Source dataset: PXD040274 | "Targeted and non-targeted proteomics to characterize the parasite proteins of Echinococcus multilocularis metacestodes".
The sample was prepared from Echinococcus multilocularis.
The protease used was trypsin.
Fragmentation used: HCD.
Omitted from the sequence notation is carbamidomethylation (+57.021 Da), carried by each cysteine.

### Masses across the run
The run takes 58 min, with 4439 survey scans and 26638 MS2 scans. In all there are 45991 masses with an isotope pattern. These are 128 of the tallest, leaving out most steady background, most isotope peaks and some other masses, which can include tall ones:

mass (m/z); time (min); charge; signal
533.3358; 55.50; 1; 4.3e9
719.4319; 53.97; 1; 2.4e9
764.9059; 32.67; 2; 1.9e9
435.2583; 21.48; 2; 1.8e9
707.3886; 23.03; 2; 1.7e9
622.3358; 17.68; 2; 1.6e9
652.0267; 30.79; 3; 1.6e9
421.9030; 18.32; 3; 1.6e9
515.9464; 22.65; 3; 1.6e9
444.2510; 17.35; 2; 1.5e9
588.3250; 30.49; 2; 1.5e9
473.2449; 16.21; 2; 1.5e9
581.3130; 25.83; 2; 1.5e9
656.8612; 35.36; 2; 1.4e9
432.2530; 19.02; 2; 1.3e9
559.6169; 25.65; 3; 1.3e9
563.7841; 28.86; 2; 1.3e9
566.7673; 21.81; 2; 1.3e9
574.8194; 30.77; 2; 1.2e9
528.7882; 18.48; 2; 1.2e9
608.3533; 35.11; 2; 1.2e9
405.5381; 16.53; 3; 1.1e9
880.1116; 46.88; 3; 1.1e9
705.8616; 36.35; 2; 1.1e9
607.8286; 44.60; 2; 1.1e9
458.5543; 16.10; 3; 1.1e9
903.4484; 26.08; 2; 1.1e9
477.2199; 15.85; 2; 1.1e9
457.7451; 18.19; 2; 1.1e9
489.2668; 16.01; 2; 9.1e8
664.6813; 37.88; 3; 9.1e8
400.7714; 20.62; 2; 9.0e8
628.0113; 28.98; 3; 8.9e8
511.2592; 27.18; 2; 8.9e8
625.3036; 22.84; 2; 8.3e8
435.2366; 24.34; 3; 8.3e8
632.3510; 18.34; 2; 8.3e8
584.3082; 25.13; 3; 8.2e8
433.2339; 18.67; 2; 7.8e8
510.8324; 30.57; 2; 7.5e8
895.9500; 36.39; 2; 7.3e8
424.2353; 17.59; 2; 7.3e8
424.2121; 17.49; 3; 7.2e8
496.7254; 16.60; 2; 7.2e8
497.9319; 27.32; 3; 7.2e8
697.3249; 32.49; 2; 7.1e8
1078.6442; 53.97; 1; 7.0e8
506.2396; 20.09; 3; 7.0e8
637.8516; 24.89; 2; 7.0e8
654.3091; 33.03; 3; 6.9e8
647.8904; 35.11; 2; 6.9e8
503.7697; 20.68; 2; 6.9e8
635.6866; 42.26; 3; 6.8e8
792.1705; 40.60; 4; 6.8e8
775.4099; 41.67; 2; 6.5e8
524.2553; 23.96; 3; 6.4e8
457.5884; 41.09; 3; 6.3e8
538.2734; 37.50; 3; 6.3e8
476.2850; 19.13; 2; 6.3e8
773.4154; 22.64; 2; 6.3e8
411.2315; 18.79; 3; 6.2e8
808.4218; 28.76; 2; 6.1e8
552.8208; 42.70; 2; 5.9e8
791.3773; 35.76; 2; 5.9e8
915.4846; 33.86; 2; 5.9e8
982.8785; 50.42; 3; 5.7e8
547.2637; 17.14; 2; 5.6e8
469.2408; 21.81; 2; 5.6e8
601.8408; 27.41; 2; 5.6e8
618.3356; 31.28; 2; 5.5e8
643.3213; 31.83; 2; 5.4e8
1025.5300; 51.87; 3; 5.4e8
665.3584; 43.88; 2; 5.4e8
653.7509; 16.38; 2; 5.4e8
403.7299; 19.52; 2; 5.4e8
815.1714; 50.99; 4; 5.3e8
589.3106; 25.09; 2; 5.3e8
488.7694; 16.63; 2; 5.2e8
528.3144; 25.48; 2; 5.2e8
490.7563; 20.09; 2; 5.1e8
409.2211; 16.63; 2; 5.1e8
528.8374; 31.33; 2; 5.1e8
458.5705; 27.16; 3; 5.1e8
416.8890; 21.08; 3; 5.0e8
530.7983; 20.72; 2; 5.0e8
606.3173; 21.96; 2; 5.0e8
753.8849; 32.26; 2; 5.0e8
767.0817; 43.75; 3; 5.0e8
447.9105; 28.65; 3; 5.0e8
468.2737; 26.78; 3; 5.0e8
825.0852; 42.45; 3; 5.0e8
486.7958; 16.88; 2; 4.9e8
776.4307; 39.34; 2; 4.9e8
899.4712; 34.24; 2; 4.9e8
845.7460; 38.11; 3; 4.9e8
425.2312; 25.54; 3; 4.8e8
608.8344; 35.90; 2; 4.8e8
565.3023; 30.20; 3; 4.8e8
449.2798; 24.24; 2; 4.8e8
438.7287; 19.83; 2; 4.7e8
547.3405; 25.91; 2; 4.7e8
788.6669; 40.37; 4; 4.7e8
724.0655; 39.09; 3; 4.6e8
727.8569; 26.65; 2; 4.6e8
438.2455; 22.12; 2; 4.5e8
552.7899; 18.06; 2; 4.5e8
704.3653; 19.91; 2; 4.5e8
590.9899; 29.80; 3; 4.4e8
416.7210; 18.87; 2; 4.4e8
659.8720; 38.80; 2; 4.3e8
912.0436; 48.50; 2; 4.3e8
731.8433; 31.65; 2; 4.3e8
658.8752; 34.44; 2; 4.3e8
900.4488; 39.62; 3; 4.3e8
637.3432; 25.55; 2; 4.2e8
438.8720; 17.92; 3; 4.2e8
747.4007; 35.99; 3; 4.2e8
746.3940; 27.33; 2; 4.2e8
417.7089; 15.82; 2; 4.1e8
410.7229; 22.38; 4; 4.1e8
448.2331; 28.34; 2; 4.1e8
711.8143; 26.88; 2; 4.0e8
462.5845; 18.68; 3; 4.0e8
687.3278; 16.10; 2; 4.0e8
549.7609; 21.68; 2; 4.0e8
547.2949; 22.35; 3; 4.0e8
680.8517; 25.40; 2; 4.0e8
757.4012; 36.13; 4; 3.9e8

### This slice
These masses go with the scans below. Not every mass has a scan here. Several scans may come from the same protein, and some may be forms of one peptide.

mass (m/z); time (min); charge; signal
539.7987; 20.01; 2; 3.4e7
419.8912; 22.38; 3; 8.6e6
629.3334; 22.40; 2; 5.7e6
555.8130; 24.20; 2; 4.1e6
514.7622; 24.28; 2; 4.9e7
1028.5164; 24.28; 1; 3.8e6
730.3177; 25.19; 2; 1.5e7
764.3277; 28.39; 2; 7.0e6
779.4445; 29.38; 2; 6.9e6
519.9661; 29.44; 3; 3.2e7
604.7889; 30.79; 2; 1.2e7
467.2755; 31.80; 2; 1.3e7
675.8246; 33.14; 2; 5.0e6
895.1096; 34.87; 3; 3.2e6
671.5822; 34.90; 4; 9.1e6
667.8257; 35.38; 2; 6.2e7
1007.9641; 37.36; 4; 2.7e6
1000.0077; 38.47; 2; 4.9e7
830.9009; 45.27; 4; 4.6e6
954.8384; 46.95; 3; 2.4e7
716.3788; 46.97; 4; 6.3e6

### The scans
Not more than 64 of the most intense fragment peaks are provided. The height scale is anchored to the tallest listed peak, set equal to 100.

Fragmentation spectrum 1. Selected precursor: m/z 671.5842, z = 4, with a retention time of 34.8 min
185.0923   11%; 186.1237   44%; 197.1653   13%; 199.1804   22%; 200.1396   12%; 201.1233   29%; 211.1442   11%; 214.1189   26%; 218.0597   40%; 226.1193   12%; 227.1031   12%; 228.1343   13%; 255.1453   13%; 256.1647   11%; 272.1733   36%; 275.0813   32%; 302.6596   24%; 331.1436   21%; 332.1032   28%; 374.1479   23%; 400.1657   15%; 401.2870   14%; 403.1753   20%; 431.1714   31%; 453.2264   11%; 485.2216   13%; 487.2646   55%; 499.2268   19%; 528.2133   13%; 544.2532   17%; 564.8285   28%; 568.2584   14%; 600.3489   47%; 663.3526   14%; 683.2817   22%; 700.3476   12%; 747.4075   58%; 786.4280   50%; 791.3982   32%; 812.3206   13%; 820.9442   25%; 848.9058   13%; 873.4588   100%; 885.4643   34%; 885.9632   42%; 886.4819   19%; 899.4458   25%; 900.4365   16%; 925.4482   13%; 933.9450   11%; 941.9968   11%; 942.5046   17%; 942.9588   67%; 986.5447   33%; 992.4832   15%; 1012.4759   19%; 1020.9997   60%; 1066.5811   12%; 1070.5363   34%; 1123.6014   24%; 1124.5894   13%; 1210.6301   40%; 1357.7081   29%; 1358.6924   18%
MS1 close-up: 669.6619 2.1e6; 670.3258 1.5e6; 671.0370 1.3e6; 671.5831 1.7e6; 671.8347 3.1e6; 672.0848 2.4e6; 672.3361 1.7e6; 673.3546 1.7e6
Top candidate: IGCNVVGVSTDSHFSHLSWINTPR, 0.99
Source protein: Thioredoxin peroxidase (EmuJ_000913300, A0A068YDY0)
Peak identities:
ion	m/z
int. NV-CO	186.1237
int. IN-CO	200.1396
int. LS	201.1233
int. NV	214.1189
int. GC	218.0597
int. IN	228.1343
y2-NH3	255.1453
int. VVG	256.1647
y2	272.1733
int. CN	275.0813
b3	331.1436
int. GCN	332.1032
int. CNV	374.1479
int. GCNV	431.1714
y4	487.2646
b5	544.2532
y5	600.3489
b7	700.3476
y6	786.4280
y13 2+	791.3982
y14 2+	848.9058
y7	873.4588
y15 2+	899.4458
y16-H2O 2+	933.9450
y16 2+	942.9588
y8	986.5447
y17 2+	992.4832
y18-NH3 2+	1012.4759
y18 2+	1020.9997
y19 2+	1070.5363
y9	1123.6014
y10	1210.6301
y11	1357.7081

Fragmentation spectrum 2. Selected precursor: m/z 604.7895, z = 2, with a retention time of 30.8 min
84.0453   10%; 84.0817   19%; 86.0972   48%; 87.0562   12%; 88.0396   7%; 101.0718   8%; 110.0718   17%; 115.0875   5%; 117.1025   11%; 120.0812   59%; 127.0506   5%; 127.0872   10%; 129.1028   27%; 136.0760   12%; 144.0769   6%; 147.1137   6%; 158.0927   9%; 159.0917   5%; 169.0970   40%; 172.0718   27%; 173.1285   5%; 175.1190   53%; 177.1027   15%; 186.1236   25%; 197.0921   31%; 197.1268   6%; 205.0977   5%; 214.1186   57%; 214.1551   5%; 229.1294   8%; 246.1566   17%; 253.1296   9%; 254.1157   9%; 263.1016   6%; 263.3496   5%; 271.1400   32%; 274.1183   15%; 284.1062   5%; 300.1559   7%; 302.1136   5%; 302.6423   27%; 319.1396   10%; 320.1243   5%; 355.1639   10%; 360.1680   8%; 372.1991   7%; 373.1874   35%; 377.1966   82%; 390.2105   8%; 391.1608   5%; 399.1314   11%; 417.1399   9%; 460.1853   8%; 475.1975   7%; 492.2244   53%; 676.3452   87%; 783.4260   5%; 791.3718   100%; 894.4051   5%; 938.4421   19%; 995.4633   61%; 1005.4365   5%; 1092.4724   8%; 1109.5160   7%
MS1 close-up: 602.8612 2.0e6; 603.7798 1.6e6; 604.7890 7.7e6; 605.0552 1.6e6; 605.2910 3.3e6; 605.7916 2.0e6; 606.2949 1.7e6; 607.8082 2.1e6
Top candidate: VNGFDAIDMAR, 0.99
Source protein: ADP-ribosylhydrolase ARH3 (EmuJ_001181500, A0A068Y1A1)
Peak identities:
ion	m/z
imm(L/I)	86.0972
imm(N)	87.0562
imm(D)	88.0396
imm(F)	120.0812
int. NG-CO	144.0769
y1-NH3	158.0927
int. NG	172.0718
y1	175.1190
int. GF-CO	177.1027
a2	186.1236
b2-NH3	197.0921
int. GF	205.0977
b2	214.1186
y2-NH3	229.1294
y2	246.1566
b3-H2O	253.1296
b3-NH3	254.1157
int. FD	263.1016
b3	271.1400
int. DAI	300.1559
int. NGF	319.1396
int. GFD	320.1243
y3-NH3	360.1680
y3	377.1966
int. GFDA	391.1608
y4-NH3	475.1975
y4	492.2244
y6	676.3452
y7	791.3718
y8	938.4421
y9	995.4633
y10-NH3	1092.4724

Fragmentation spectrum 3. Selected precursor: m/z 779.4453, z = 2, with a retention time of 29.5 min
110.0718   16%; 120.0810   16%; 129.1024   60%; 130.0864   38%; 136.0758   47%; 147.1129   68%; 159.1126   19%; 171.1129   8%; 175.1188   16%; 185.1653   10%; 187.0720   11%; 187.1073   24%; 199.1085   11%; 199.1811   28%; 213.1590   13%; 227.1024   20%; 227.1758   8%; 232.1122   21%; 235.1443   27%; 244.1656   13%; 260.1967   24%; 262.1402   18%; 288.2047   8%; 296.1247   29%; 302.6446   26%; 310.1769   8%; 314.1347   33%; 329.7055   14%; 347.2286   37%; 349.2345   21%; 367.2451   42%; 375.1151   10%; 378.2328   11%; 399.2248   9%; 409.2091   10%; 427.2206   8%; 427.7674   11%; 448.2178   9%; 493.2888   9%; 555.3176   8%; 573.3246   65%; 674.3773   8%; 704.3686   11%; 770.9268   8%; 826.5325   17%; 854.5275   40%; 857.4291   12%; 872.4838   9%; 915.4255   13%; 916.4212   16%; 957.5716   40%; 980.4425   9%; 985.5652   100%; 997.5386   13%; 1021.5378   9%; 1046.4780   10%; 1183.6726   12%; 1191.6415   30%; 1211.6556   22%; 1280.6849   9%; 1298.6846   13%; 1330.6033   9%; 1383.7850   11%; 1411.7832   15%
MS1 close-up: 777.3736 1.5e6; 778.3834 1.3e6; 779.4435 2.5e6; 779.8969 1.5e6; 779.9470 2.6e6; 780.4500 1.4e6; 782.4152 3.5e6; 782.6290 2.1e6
Top candidate: LPRPPPPVMPESLK, 0.99
Source protein: Voltage dependent calcium channel (EmuJ_000137900, A0A077RF79)
Peak identities:
ion	m/z
y1-H2O	129.1024
y1-NH3	130.0864
y1	147.1129
int. PE-CO	199.1085
int. PE	227.1024
y2	260.1967
int. PES-H2O	296.1247
int. PES	314.1347
y3	347.2286
b3-H2O	349.2345
b3	367.2451
b7 2+	378.2328
int. PESL	427.2206
b8 2+	427.7674
b9 2+	493.2888
y5-H2O	555.3176
y5	573.3246
y12 2+	674.3773
y6	704.3686
p-NH3 2+	770.9268
a8	826.5325
b8	854.5275
a9	957.5716
b9	985.5652
y9	997.5386
a11	1183.6726
y11	1191.6415
b11	1211.6556
b12-H2O	1280.6849
b12	1298.6846
a13	1383.7850
b13	1411.7832

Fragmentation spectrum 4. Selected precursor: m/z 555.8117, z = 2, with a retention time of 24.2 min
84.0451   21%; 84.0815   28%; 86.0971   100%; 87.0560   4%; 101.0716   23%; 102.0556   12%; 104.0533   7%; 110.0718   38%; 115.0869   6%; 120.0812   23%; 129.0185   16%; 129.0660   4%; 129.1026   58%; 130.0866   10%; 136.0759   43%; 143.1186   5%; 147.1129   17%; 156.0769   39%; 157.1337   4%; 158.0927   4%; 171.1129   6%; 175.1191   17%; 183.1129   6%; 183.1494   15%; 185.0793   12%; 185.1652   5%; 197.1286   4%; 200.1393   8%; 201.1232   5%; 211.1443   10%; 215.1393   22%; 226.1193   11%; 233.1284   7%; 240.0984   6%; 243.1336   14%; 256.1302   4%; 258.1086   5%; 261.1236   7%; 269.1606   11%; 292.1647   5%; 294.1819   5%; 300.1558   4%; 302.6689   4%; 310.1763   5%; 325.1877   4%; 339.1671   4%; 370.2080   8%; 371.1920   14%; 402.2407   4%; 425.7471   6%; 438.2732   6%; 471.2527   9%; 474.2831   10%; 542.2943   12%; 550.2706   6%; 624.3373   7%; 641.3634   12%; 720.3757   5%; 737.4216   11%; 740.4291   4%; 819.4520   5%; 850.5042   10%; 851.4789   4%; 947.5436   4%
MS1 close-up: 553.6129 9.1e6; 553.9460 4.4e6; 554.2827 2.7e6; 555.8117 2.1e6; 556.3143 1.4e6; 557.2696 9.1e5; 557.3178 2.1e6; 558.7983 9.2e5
Top candidate: YPLLADYKK, 0.95
Source protein: Thioredoxin peroxidase (EmuJ_000913300, A0A068YDY0)
Peak identities:
ion	m/z
imm(K-NH3)	84.0815
imm(L/I)	86.0971
y1-H2O	129.1026
y1-NH3	130.0866
imm(Y)	136.0759
y1	147.1129
a2	233.1284
b2	261.1236
int. LAD	300.1558
y3	438.2732
y8 2+	474.2831
y5	624.3373
y6	737.4216
y7	850.5042
y8	947.5436

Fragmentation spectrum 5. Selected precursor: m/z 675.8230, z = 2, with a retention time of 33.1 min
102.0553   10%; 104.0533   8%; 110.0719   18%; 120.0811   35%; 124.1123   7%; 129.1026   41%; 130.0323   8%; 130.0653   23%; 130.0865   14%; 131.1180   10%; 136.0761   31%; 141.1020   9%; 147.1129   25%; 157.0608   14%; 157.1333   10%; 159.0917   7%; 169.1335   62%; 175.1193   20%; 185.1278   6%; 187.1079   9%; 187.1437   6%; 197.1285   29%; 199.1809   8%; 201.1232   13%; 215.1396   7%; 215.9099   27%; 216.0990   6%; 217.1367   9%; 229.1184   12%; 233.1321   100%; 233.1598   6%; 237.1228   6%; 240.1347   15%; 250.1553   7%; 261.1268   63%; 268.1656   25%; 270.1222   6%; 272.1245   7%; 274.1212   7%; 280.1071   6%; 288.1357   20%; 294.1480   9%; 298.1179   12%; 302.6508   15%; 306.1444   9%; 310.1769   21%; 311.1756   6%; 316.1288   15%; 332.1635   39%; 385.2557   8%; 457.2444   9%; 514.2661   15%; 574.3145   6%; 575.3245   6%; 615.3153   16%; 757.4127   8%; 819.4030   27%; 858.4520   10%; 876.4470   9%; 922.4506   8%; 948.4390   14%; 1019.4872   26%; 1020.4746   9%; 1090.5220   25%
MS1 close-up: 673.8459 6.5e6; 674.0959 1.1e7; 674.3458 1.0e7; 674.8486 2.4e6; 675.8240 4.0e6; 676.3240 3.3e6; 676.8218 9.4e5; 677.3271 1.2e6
Top candidate: M[+15.9949]LAAEGFTGFYK, 0.99
Source protein: Voltage dependent calcium channel (EmuJ_000137900, A0A077RF79)
Peak identities:
ion	m/z
imm(E)	102.0553
imm(M)	104.0533
imm(F)	120.0811
y1-H2O	129.1026
y1-NH3	130.0865
imm(Y)	136.0761
y1	147.1129
int. LA-CO	157.1333
int. LA	185.1278
b2-CH4SO	197.1285
a2	233.1321
b2	261.1268
b3-CH4SO	268.1656
int. AAE	272.1245
int. GFT-H2O	288.1357
int. GFT	306.1444
y2	310.1769
b3	332.1635
y3	457.2444
y4	514.2661
y5	615.3153
y7	819.4030
y8	948.4390
y9	1019.4872
y10	1090.5220

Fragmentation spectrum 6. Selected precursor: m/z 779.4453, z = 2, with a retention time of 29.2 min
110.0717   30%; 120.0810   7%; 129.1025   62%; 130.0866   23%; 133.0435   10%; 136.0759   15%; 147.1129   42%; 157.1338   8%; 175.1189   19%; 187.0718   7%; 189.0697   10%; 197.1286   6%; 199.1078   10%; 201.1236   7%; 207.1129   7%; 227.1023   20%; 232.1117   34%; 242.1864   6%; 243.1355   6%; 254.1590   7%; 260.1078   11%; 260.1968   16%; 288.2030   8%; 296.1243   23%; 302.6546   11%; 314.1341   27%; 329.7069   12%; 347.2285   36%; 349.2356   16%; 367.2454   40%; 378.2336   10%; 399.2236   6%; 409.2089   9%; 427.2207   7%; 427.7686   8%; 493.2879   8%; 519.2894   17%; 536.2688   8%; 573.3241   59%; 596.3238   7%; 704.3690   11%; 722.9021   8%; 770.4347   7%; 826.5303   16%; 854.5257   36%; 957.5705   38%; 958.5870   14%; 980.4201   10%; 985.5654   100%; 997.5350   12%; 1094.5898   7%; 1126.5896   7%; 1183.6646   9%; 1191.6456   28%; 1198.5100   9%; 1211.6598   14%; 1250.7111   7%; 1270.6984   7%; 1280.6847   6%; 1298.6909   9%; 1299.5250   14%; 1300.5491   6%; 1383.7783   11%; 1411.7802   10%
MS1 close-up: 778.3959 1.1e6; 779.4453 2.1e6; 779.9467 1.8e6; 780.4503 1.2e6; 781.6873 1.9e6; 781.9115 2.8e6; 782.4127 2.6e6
Same precursor as scan 3 and at about the same time. Shared peaks include that scan's b13, y1, y2, y3, y5, y6, y9 and y11.
Top candidate: LPRPPPPVMPESLK, 0.99
Source protein: Voltage dependent calcium channel (EmuJ_000137900, A0A077RF79)
Peak identities:
ion	m/z
y1-H2O	129.1025
y1-NH3	130.0866
y1	147.1129
int. PV	197.1286
int. PE-CO	199.1078
int. SL	201.1236
int. PE	227.1023
y2-H2O	242.1864
int. PR	254.1590
y2	260.1968
int. PES-H2O	296.1243
int. PES	314.1341
y3	347.2285
b3-H2O	349.2356
b3	367.2454
b7 2+	378.2336
int. PESL	427.2207
b8 2+	427.7686
b9 2+	493.2879
y5	573.3241
y11 2+	596.3238
y6	704.3690
y13 2+	722.9021
p-H2O 2+	770.4347
a8	826.5303
b8	854.5257
a9	957.5705
b9	985.5654
y9	997.5350
y10	1094.5898
a11	1183.6646
y11	1191.6456
b11	1211.6598
a12	1270.6984
b12-H2O	1280.6847
b12	1298.6909
a13	1383.7783
b13	1411.7802

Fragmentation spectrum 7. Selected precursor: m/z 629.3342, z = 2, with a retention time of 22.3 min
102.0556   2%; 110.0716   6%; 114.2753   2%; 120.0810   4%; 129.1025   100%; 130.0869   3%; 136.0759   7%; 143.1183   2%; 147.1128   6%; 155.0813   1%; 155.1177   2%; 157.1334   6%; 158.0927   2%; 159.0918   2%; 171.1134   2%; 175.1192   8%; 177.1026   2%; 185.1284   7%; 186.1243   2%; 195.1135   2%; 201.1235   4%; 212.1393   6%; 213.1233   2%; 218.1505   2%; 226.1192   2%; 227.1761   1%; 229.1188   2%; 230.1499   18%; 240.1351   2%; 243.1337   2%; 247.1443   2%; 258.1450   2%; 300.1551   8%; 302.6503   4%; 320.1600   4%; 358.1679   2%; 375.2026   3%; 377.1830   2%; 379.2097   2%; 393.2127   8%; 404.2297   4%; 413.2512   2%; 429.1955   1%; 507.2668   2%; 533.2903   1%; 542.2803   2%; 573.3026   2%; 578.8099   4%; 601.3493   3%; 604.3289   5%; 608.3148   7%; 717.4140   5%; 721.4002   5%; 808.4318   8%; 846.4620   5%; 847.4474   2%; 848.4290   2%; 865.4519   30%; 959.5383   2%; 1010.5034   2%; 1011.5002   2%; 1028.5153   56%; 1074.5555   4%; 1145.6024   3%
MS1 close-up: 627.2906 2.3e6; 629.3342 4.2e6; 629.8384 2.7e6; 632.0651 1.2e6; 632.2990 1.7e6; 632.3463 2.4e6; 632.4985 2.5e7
Top candidate: TKYGSLTQGFR, 0.99
Source protein: Voltage dependent calcium channel (EmuJ_000137900, A0A077RF79)
Peak identities:
ion	m/z
imm(F)	120.0810
imm(Y)	136.0759
y1-NH3	158.0927
y1	175.1192
int. SL	201.1235
b2-H2O	212.1393
b2-NH3	213.1233
b2	230.1499
int. GSL-H2O	240.1351
int. GSL	258.1450
b3-H2O	375.2026
y3	379.2097
b3	393.2127
y4	507.2668
b10 2+	542.2803
y10 2+	578.8099
y5	608.3148
y6	721.4002
y7	808.4318
y8-H2O	847.4474
y8-NH3	848.4290
y8	865.4519
y9-H2O	1010.5034
y9-H2O 13C	1011.5002
y9	1028.5153

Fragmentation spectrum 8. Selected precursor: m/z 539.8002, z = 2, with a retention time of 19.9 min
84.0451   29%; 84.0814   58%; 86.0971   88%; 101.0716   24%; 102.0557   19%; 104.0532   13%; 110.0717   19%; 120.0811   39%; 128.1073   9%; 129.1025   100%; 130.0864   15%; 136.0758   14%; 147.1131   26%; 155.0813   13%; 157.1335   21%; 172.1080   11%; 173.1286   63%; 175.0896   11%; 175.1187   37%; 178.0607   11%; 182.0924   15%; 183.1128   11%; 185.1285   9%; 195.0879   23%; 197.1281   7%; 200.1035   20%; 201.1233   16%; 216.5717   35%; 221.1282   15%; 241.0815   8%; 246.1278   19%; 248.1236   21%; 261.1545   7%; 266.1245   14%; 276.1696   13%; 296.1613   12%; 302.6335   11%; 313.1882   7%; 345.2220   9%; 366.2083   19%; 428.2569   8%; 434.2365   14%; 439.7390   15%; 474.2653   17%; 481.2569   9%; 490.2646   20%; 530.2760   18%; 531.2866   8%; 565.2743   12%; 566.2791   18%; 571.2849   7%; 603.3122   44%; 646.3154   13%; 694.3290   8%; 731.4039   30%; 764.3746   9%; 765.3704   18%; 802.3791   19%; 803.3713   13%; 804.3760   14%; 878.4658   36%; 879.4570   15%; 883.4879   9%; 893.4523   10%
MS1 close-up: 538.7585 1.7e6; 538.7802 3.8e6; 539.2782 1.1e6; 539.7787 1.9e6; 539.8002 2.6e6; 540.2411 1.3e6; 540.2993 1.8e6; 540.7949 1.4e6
Top candidate: VTFKEEGLR, 0.99
Source protein: Voltage dependent calcium channel (EmuJ_000137900, A0A077RF79)
Peak identities:
ion	m/z
imm(E-H2O)	84.0451
imm(K-NH3)	84.0814
imm(L/I)	86.0971
imm(E)	102.0557
imm(F)	120.0811
a2	173.1286
y1	175.1187
b2-H2O	183.1128
b2	201.1233
y3	345.2220
y6 2+	366.2083
y7 2+	439.7390
y4	474.2653
y8-H2O 2+	481.2569
y8 2+	490.2646
p-NH3 2+	531.2866
y5	603.3122
y6	731.4039
y7	878.4658

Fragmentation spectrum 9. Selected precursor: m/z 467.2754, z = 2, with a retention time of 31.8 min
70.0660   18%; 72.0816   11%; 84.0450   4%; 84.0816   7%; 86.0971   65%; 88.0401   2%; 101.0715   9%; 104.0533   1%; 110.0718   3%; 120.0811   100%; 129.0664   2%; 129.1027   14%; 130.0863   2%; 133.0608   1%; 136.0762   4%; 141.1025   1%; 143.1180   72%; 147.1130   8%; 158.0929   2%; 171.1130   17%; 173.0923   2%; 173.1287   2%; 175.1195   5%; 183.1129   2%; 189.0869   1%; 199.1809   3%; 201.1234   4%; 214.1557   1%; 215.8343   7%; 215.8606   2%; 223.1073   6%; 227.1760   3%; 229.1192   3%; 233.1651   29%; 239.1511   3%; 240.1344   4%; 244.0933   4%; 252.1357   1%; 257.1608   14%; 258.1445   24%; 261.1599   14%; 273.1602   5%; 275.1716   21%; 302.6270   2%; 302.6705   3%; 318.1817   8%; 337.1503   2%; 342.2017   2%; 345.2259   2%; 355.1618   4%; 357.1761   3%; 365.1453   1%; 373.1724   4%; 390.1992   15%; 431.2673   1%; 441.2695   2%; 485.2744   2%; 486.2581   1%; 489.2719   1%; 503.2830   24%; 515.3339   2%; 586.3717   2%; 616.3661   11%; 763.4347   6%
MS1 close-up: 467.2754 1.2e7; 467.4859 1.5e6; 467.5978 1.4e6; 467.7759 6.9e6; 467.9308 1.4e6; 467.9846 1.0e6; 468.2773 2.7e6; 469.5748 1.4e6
Top candidate: GLFIIDQK, 0.99
Source protein: Thioredoxin peroxidase (EmuJ_000913300, A0A068YDY0)
Peak identities:
ion	m/z
imm(Q-NH3)	84.0450
imm(K-NH3)	84.0816
imm(L/I)	86.0971
imm(D)	88.0401
imm(Q)	101.0715
imm(F)	120.0811
y1-H2O	129.1027
y1-NH3	130.0863
a2	143.1180
y1	147.1130
b2	171.1130
int. II-CO	199.1809
int. ID-CO	201.1234
int. II	227.1760
int. ID	229.1192
int. LF-CO	233.1651
int. DQ	244.0933
y2-H2O	257.1608
y2-NH3	258.1445
int. LF	261.1599
y2	275.1716
b3	318.1817
int. IID	342.2017
int. IDQ	357.1761
y3-NH3	373.1724
y3	390.1992
b4	431.2673
y4-H2O	485.2744
y4-NH3	486.2581
int. FIID	489.2719
y4	503.2830
y5	616.3661
y6	763.4347

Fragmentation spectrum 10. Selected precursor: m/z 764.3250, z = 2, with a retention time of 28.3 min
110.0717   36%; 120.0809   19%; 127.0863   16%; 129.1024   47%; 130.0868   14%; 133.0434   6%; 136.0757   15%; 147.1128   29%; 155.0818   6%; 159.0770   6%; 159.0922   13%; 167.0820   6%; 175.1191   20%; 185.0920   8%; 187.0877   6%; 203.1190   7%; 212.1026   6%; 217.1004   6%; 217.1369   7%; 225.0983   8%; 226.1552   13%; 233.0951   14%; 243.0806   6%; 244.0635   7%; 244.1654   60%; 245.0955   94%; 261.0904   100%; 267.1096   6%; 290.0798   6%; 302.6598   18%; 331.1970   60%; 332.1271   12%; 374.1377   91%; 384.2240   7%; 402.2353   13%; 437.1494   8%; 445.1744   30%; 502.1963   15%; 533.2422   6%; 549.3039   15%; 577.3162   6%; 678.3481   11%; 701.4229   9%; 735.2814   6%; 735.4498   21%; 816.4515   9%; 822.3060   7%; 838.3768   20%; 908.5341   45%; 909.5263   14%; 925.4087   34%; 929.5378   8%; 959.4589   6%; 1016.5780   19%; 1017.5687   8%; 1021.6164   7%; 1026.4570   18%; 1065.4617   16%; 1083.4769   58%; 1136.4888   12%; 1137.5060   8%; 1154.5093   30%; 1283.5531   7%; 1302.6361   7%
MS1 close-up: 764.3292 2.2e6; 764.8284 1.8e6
Top candidate: [+42.0106]-AMEAGTSCEFASPK, 0.99
Source protein: Voltage dependent calcium channel (EmuJ_000137900, A0A077RF79)
Peak identities:
ion	m/z
imm(F)	120.0809
y1-H2O	129.1024
y1-NH3	130.0868
imm(C(cam))	133.0434
y1	147.1128
int. GT	159.0770
int. SP-H2O	167.0820
int. SP	185.0920
a2	217.1004
y2-H2O	226.1552
int. ME-CO	233.0951
int. ME-H2O	243.0806
y2	244.1654
b2	245.0955
int. ME	261.0904
int. CE	290.0798
y3	331.1970
int. MEA	332.1271
b3	374.1377
y4-H2O	384.2240
y4	402.2353
int. CEF	437.1494
b4	445.1744
b5	502.1963
y10-H2O 2+	533.2422
y5	549.3039
y6	678.3481
y7	838.3768
y8	925.4087
y9	1026.4570
y10-H2O	1065.4617
y10	1083.4769
y11	1154.5093
y12	1283.5531

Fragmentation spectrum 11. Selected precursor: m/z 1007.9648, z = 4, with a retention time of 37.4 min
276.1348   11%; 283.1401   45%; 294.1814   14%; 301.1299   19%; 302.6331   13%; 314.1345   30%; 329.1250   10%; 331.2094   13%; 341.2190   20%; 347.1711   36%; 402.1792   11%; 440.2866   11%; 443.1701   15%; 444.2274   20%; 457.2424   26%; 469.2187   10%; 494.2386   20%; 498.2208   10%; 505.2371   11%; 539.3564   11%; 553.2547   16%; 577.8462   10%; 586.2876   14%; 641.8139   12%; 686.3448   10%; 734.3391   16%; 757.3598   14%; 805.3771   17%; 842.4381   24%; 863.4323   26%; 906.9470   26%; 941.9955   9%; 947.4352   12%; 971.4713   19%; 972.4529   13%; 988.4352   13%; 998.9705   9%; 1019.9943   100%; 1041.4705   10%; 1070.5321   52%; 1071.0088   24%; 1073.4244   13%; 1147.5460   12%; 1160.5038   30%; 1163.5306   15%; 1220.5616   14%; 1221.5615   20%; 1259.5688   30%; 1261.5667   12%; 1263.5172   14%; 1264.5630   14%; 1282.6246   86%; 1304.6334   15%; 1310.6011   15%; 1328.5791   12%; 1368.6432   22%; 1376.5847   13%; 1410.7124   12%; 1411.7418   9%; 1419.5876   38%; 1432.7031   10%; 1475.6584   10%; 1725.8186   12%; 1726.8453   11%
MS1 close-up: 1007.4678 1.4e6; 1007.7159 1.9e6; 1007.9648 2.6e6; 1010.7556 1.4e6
Top candidate: AFQFVDEHGEVCPANWTPESPSMKPDVEGAKEYFK selected as M+2, 0.98
Source protein: Thioredoxin peroxidase (EmuJ_000913300, A0A068YDY0)
Peak identities:
ion	m/z
int. FQ	276.1348
int. PAN	283.1401
y2	294.1814
int. NW	301.1299
int. PES	314.1345
int. CPA	329.1250
b3	347.1711
int. NWT	402.1792
int. CPAN	443.1701
int. PSMK	444.2274
y3	457.2424
int. PANW	469.2187
b4	494.2386
int. PESPS	498.2208
y4	586.2876
y11 2+	641.8139
y7	842.4381
y15 2+	863.4323
y16 2+	906.9470
y8	971.4713
y18 2+	1019.9943
y9	1070.5321
b10	1160.5038
y21 2+	1220.5616
b11	1259.5688
y11	1282.6246
y23 2+	1304.6334
y12	1410.7124
b12	1419.5876
y15	1725.8186

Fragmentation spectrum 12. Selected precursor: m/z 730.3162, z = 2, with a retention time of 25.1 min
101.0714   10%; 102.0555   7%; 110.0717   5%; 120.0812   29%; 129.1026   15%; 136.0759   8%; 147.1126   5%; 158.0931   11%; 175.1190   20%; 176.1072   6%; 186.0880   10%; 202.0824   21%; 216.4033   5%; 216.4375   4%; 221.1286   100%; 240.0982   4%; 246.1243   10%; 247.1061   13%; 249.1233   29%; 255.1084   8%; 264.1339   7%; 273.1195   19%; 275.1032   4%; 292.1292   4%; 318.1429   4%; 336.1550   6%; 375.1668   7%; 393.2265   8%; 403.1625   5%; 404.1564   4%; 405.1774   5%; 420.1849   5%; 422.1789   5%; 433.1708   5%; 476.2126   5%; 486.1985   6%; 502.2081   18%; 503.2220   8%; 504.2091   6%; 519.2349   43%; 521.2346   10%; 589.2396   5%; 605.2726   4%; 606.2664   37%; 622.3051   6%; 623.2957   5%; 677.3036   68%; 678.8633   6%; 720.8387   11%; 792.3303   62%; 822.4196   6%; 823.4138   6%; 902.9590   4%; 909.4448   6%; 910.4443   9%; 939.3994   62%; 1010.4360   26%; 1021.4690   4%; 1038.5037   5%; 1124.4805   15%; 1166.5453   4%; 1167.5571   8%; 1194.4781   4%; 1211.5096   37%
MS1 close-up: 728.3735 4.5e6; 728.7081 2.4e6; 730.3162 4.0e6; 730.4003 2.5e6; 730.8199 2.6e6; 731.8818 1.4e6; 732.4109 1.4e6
Top candidate: TFSNAFDASPSCR, 0.99
Source protein: ADP-ribosylhydrolase ARH3 (EmuJ_001181500, A0A068Y1A1)
Peak identities:
ion	m/z
imm(F)	120.0812
y1-NH3	158.0931
y1	175.1190
int. NA	186.0880
int. SN	202.0824
a2	221.1286
b2	249.1233
int. SNA-H2O	255.1084
int. SNA	273.1195
b3-H2O	318.1429
b3	336.1550
int. AFDA	405.1774
int. FSNA	420.1849
y3	422.1789
b4-NH3	433.1708
y4-NH3	502.2081
b5-H2O	503.2220
b5-NH3	504.2091
y4	519.2349
b5	521.2346
y5-NH3	589.2396
y5	606.2664
y6	677.3036
y7	792.3303
y8	939.3994
y9	1010.4360
y10	1124.4805
y11-NH3	1194.4781
y11	1211.5096

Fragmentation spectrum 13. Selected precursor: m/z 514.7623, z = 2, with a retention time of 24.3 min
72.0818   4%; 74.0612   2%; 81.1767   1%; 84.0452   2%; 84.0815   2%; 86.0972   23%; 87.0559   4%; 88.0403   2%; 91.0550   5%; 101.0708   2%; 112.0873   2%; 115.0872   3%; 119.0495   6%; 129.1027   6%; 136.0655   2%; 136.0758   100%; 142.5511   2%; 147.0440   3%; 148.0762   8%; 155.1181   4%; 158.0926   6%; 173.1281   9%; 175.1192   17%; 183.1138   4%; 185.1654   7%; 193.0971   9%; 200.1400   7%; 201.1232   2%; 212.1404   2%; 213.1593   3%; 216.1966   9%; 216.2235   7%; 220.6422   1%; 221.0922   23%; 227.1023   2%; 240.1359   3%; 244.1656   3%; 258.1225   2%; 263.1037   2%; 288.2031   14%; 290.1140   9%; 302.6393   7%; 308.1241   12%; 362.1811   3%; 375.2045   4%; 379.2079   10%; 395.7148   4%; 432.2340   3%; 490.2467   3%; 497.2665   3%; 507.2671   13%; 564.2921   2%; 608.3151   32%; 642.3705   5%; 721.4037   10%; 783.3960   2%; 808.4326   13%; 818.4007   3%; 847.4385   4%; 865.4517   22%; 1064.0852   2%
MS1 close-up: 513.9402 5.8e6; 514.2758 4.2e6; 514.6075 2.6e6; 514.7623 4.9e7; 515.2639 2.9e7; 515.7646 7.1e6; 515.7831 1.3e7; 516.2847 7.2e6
Compared with scan 7, the neutral mass is about 229.14 Da lighter. Recurring here: scan 7's y1, y3, y4, y5, y6, y7 and y8.
Top candidate: YGSLTQGFR, 0.99
Source protein: Voltage dependent calcium channel (EmuJ_000137900, A0A077RF79)
Peak identities:
ion	m/z
imm(T)	74.0612
imm(Q-NH3)	84.0452
imm(L/I)	86.0972
imm(Q)	101.0708
imm(R-NH3)	112.0873
imm(Y)	136.0758
y1-NH3	158.0926
int. SL-CO	173.1281
y1	175.1192
int. SL-H2O	183.1138
a2	193.0971
int. SL	201.1232
b2	221.0922
b3-H2O	290.1140
b3	308.1241
y3-NH3	362.1811
y3	379.2079
y7-H2O 2+	395.7148
y4	507.2671
y5	608.3151
y6	721.4037
y7	808.4326
y8-H2O	847.4385
y8	865.4517

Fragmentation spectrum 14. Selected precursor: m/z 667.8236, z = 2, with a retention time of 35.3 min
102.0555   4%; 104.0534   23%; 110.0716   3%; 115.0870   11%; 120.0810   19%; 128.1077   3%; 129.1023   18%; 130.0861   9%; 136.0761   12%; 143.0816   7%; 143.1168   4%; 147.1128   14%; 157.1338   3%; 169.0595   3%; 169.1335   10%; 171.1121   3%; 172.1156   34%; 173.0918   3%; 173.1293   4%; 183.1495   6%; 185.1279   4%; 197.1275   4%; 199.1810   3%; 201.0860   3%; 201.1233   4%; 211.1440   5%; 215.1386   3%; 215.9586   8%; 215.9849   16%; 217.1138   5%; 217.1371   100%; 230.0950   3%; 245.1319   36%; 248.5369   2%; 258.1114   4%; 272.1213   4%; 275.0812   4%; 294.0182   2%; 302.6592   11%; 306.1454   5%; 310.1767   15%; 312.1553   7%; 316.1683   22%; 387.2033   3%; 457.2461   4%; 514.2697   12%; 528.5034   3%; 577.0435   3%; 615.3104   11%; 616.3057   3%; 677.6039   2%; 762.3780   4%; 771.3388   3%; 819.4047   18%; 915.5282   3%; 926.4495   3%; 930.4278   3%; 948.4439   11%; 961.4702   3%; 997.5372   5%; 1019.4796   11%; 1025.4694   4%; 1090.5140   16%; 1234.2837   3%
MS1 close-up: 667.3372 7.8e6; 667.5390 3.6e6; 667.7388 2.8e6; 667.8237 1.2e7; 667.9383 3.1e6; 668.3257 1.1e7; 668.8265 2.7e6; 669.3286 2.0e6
Against scan 5, the neutral mass is about 16.00 Da lighter. Shared peaks include scan 5's y2, y3, y4, y5, y7, y8, y9 and y10. Shifted by that mass: that scan's b2 to 245.1319, b3 to 316.1683.
Top candidate: MLAAEGFTGFYK, 0.99
Source protein: Voltage dependent calcium channel (EmuJ_000137900, A0A077RF79)
Peak identities:
ion	m/z
imm(E)	102.0555
imm(M)	104.0534
int. AA-CO	115.0870
imm(F)	120.0810
y1-H2O	129.1023
y1-NH3	130.0861
imm(Y)	136.0761
int. AA	143.0816
y1	147.1128
int. LA-CO	157.1338
int. AE-CO	173.0918
int. LA	185.1279
int. AE	201.0860
a2	217.1371
b2	245.1319
int. AAE	272.1213
int. GFT	306.1454
y2	310.1767
b3	316.1683
b4	387.2033
y3	457.2461
y4	514.2697
y5	615.3104
y6	762.3780
y7	819.4047
y8-H2O	930.4278
y8	948.4439
y9	1019.4796
b10	1025.4694
y10	1090.5140

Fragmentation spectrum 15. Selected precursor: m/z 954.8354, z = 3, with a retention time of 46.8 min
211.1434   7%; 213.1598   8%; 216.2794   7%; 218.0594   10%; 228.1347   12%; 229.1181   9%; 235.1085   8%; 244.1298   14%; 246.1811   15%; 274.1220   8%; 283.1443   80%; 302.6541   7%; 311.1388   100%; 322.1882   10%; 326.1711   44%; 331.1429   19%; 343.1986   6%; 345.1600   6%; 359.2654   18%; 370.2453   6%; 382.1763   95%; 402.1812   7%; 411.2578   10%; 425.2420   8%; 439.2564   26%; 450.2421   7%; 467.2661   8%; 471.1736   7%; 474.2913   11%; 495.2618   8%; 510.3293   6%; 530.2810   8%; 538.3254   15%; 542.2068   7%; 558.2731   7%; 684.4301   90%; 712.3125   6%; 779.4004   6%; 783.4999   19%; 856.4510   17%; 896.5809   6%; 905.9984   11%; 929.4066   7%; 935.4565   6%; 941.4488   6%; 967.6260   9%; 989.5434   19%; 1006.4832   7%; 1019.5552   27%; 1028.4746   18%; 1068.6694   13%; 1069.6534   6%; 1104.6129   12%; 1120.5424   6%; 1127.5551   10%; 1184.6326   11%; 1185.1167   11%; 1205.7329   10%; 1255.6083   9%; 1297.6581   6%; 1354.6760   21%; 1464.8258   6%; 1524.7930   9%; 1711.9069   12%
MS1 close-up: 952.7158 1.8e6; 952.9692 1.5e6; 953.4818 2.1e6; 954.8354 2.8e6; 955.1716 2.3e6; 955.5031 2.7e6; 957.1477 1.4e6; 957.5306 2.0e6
Top candidate: FYALCGLGGIVSCGTTHTAIVPLDLVK, 0.99
Source protein: Voltage dependent calcium channel (EmuJ_000137900, A0A077RF79)
Peak identities:
ion	m/z
int. PL	211.1434
int. IV	213.1598
int. CG	218.0594
int. GLG	228.1347
int. LD	229.1181
int. YA	235.1085
y2	246.1811
int. LC	274.1220
a2	283.1443
b2	311.1388
int. PLD	326.1711
int. LCG	331.1429
int. ALC	345.1600
y3	359.2654
b3	382.1763
int. ALCG	402.1812
int. VPLD	425.2420
int. PLDL	439.2564
a4	467.2661
y4	474.2913
b4	495.2618
int. PLDLV	538.3254
y6	684.4301
b6	712.3125
y7	783.4999
y16 2+	856.4510
y8	896.5809
y17 2+	905.9984
y9	967.6260
y20 2+	1019.5552
y10	1068.6694
y22 2+	1104.6129
y23 2+	1184.6326
y11	1205.7329
y14	1464.8258
y16	1711.9069

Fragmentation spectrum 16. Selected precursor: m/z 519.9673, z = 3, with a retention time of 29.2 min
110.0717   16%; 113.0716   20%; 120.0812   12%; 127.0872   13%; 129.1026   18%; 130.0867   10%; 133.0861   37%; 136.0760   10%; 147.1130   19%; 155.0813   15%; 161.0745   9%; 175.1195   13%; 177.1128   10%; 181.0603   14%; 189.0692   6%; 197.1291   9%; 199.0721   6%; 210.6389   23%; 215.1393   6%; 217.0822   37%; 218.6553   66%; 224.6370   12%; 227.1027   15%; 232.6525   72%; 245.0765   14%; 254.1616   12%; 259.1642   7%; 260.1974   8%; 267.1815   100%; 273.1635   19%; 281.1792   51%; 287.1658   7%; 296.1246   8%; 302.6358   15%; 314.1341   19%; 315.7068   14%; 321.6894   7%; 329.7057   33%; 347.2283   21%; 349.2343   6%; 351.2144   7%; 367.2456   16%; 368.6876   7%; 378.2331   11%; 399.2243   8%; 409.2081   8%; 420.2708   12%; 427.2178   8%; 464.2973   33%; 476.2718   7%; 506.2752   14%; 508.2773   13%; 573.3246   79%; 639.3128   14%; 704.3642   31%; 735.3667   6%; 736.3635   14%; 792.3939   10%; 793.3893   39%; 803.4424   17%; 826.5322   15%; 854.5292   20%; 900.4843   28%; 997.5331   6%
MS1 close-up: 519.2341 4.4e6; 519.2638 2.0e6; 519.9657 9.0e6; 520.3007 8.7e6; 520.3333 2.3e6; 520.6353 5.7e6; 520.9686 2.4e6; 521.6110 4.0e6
The same neutral mass as scan 3, in a different charge state and at about the same time. Recurring here: scan 3's b7 2+, b8, y1, y2, y3, y5, y6 and y9.
Top candidate: LPRPPPPVMPESLK, 0.99
Source protein: Voltage dependent calcium channel (EmuJ_000137900, A0A077RF79)
Peak identities:
ion	m/z
y1-H2O	129.1026
y1-NH3	130.0867
y1	147.1130
b3-H2O 2+	175.1195
b4 2+	232.6525
y2	260.1974
b5 2+	281.1792
y5 2+	287.1658
int. PES-H2O	296.1246
int. PES	314.1341
b6 2+	329.7057
y3	347.2283
b3-H2O	349.2343
int. PRP	351.2144
b3	367.2456
b7 2+	378.2331
int. PESL	427.2178
b4	464.2973
y4	476.2718
y5	573.3246
y6	704.3642
a8	826.5322
b8	854.5292
y8	900.4843
y9	997.5331

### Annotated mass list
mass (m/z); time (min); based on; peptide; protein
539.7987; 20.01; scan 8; VTFKEEGLR; Voltage dependent calcium channel (A0A077RF79)
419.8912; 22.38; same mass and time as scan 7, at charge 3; TKYGSLTQGFR; Voltage dependent calcium channel (A0A077RF79)
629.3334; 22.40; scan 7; TKYGSLTQGFR; Voltage dependent calcium channel (A0A077RF79)
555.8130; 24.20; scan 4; YPLLADYKK; Thioredoxin peroxidase (A0A068YDY0)
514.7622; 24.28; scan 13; YGSLTQGFR; Voltage dependent calcium channel (A0A077RF79)
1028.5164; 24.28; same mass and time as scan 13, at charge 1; YGSLTQGFR; Voltage dependent calcium channel (A0A077RF79)
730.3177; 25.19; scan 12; TFSNAFDASPSCR; ADP-ribosylhydrolase ARH3 (A0A068Y1A1)
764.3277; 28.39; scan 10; [+42.0106]-AMEAGTSCEFASPK; Voltage dependent calcium channel (A0A077RF79)
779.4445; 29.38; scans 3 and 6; LPRPPPPVMPESLK; Voltage dependent calcium channel (A0A077RF79)
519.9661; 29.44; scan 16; LPRPPPPVMPESLK; Voltage dependent calcium channel (A0A077RF79)
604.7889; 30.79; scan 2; VNGFDAIDMAR; ADP-ribosylhydrolase ARH3 (A0A068Y1A1)
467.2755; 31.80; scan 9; GLFIIDQK; Thioredoxin peroxidase (A0A068YDY0)
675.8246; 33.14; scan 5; M[+15.9949]LAAEGFTGFYK; Voltage dependent calcium channel (A0A077RF79)
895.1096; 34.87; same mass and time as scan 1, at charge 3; IGCNVVGVSTDSHFSHLSWINTPR; Thioredoxin peroxidase (A0A068YDY0)
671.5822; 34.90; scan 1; IGCNVVGVSTDSHFSHLSWINTPR; Thioredoxin peroxidase (A0A068YDY0)
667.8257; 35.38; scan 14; MLAAEGFTGFYK; Voltage dependent calcium channel (A0A077RF79)
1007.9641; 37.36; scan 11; AFQFVDEHGEVCPANWTPESPSMKPDVEGAKEYFK selected as M+2; Thioredoxin peroxidase (A0A068YDY0)
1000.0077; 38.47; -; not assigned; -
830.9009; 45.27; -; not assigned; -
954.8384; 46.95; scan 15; FYALCGLGGIVSCGTTHTAIVPLDLVK; Voltage dependent calcium channel (A0A077RF79)
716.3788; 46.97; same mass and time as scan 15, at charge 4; FYALCGLGGIVSCGTTHTAIVPLDLVK; Voltage dependent calcium channel (A0A077RF79)

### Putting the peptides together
- Scans 1, 4, 9 and 11: 4 peptides of Thioredoxin peroxidase (EmuJ_000913300, A0A068YDY0). These scans cover residues 95-118, 128-136, 155-162 and 188-222 of its 225 residues.
- Scans 2 and 12: 2 peptides of ADP-ribosylhydrolase ARH3 (EmuJ_001181500, A0A068Y1A1). These scans cover residues 68-91 of its 383 residues.
- Scans 3, 5, 6, 7, 8, 10, 13, 14, 15 and 16: 7 peptides of Voltage dependent calcium channel (EmuJ_000137900, A0A077RF79). These scans cover residues 2-42, 50-69, 159-170 and 294-307 of its 315 residues.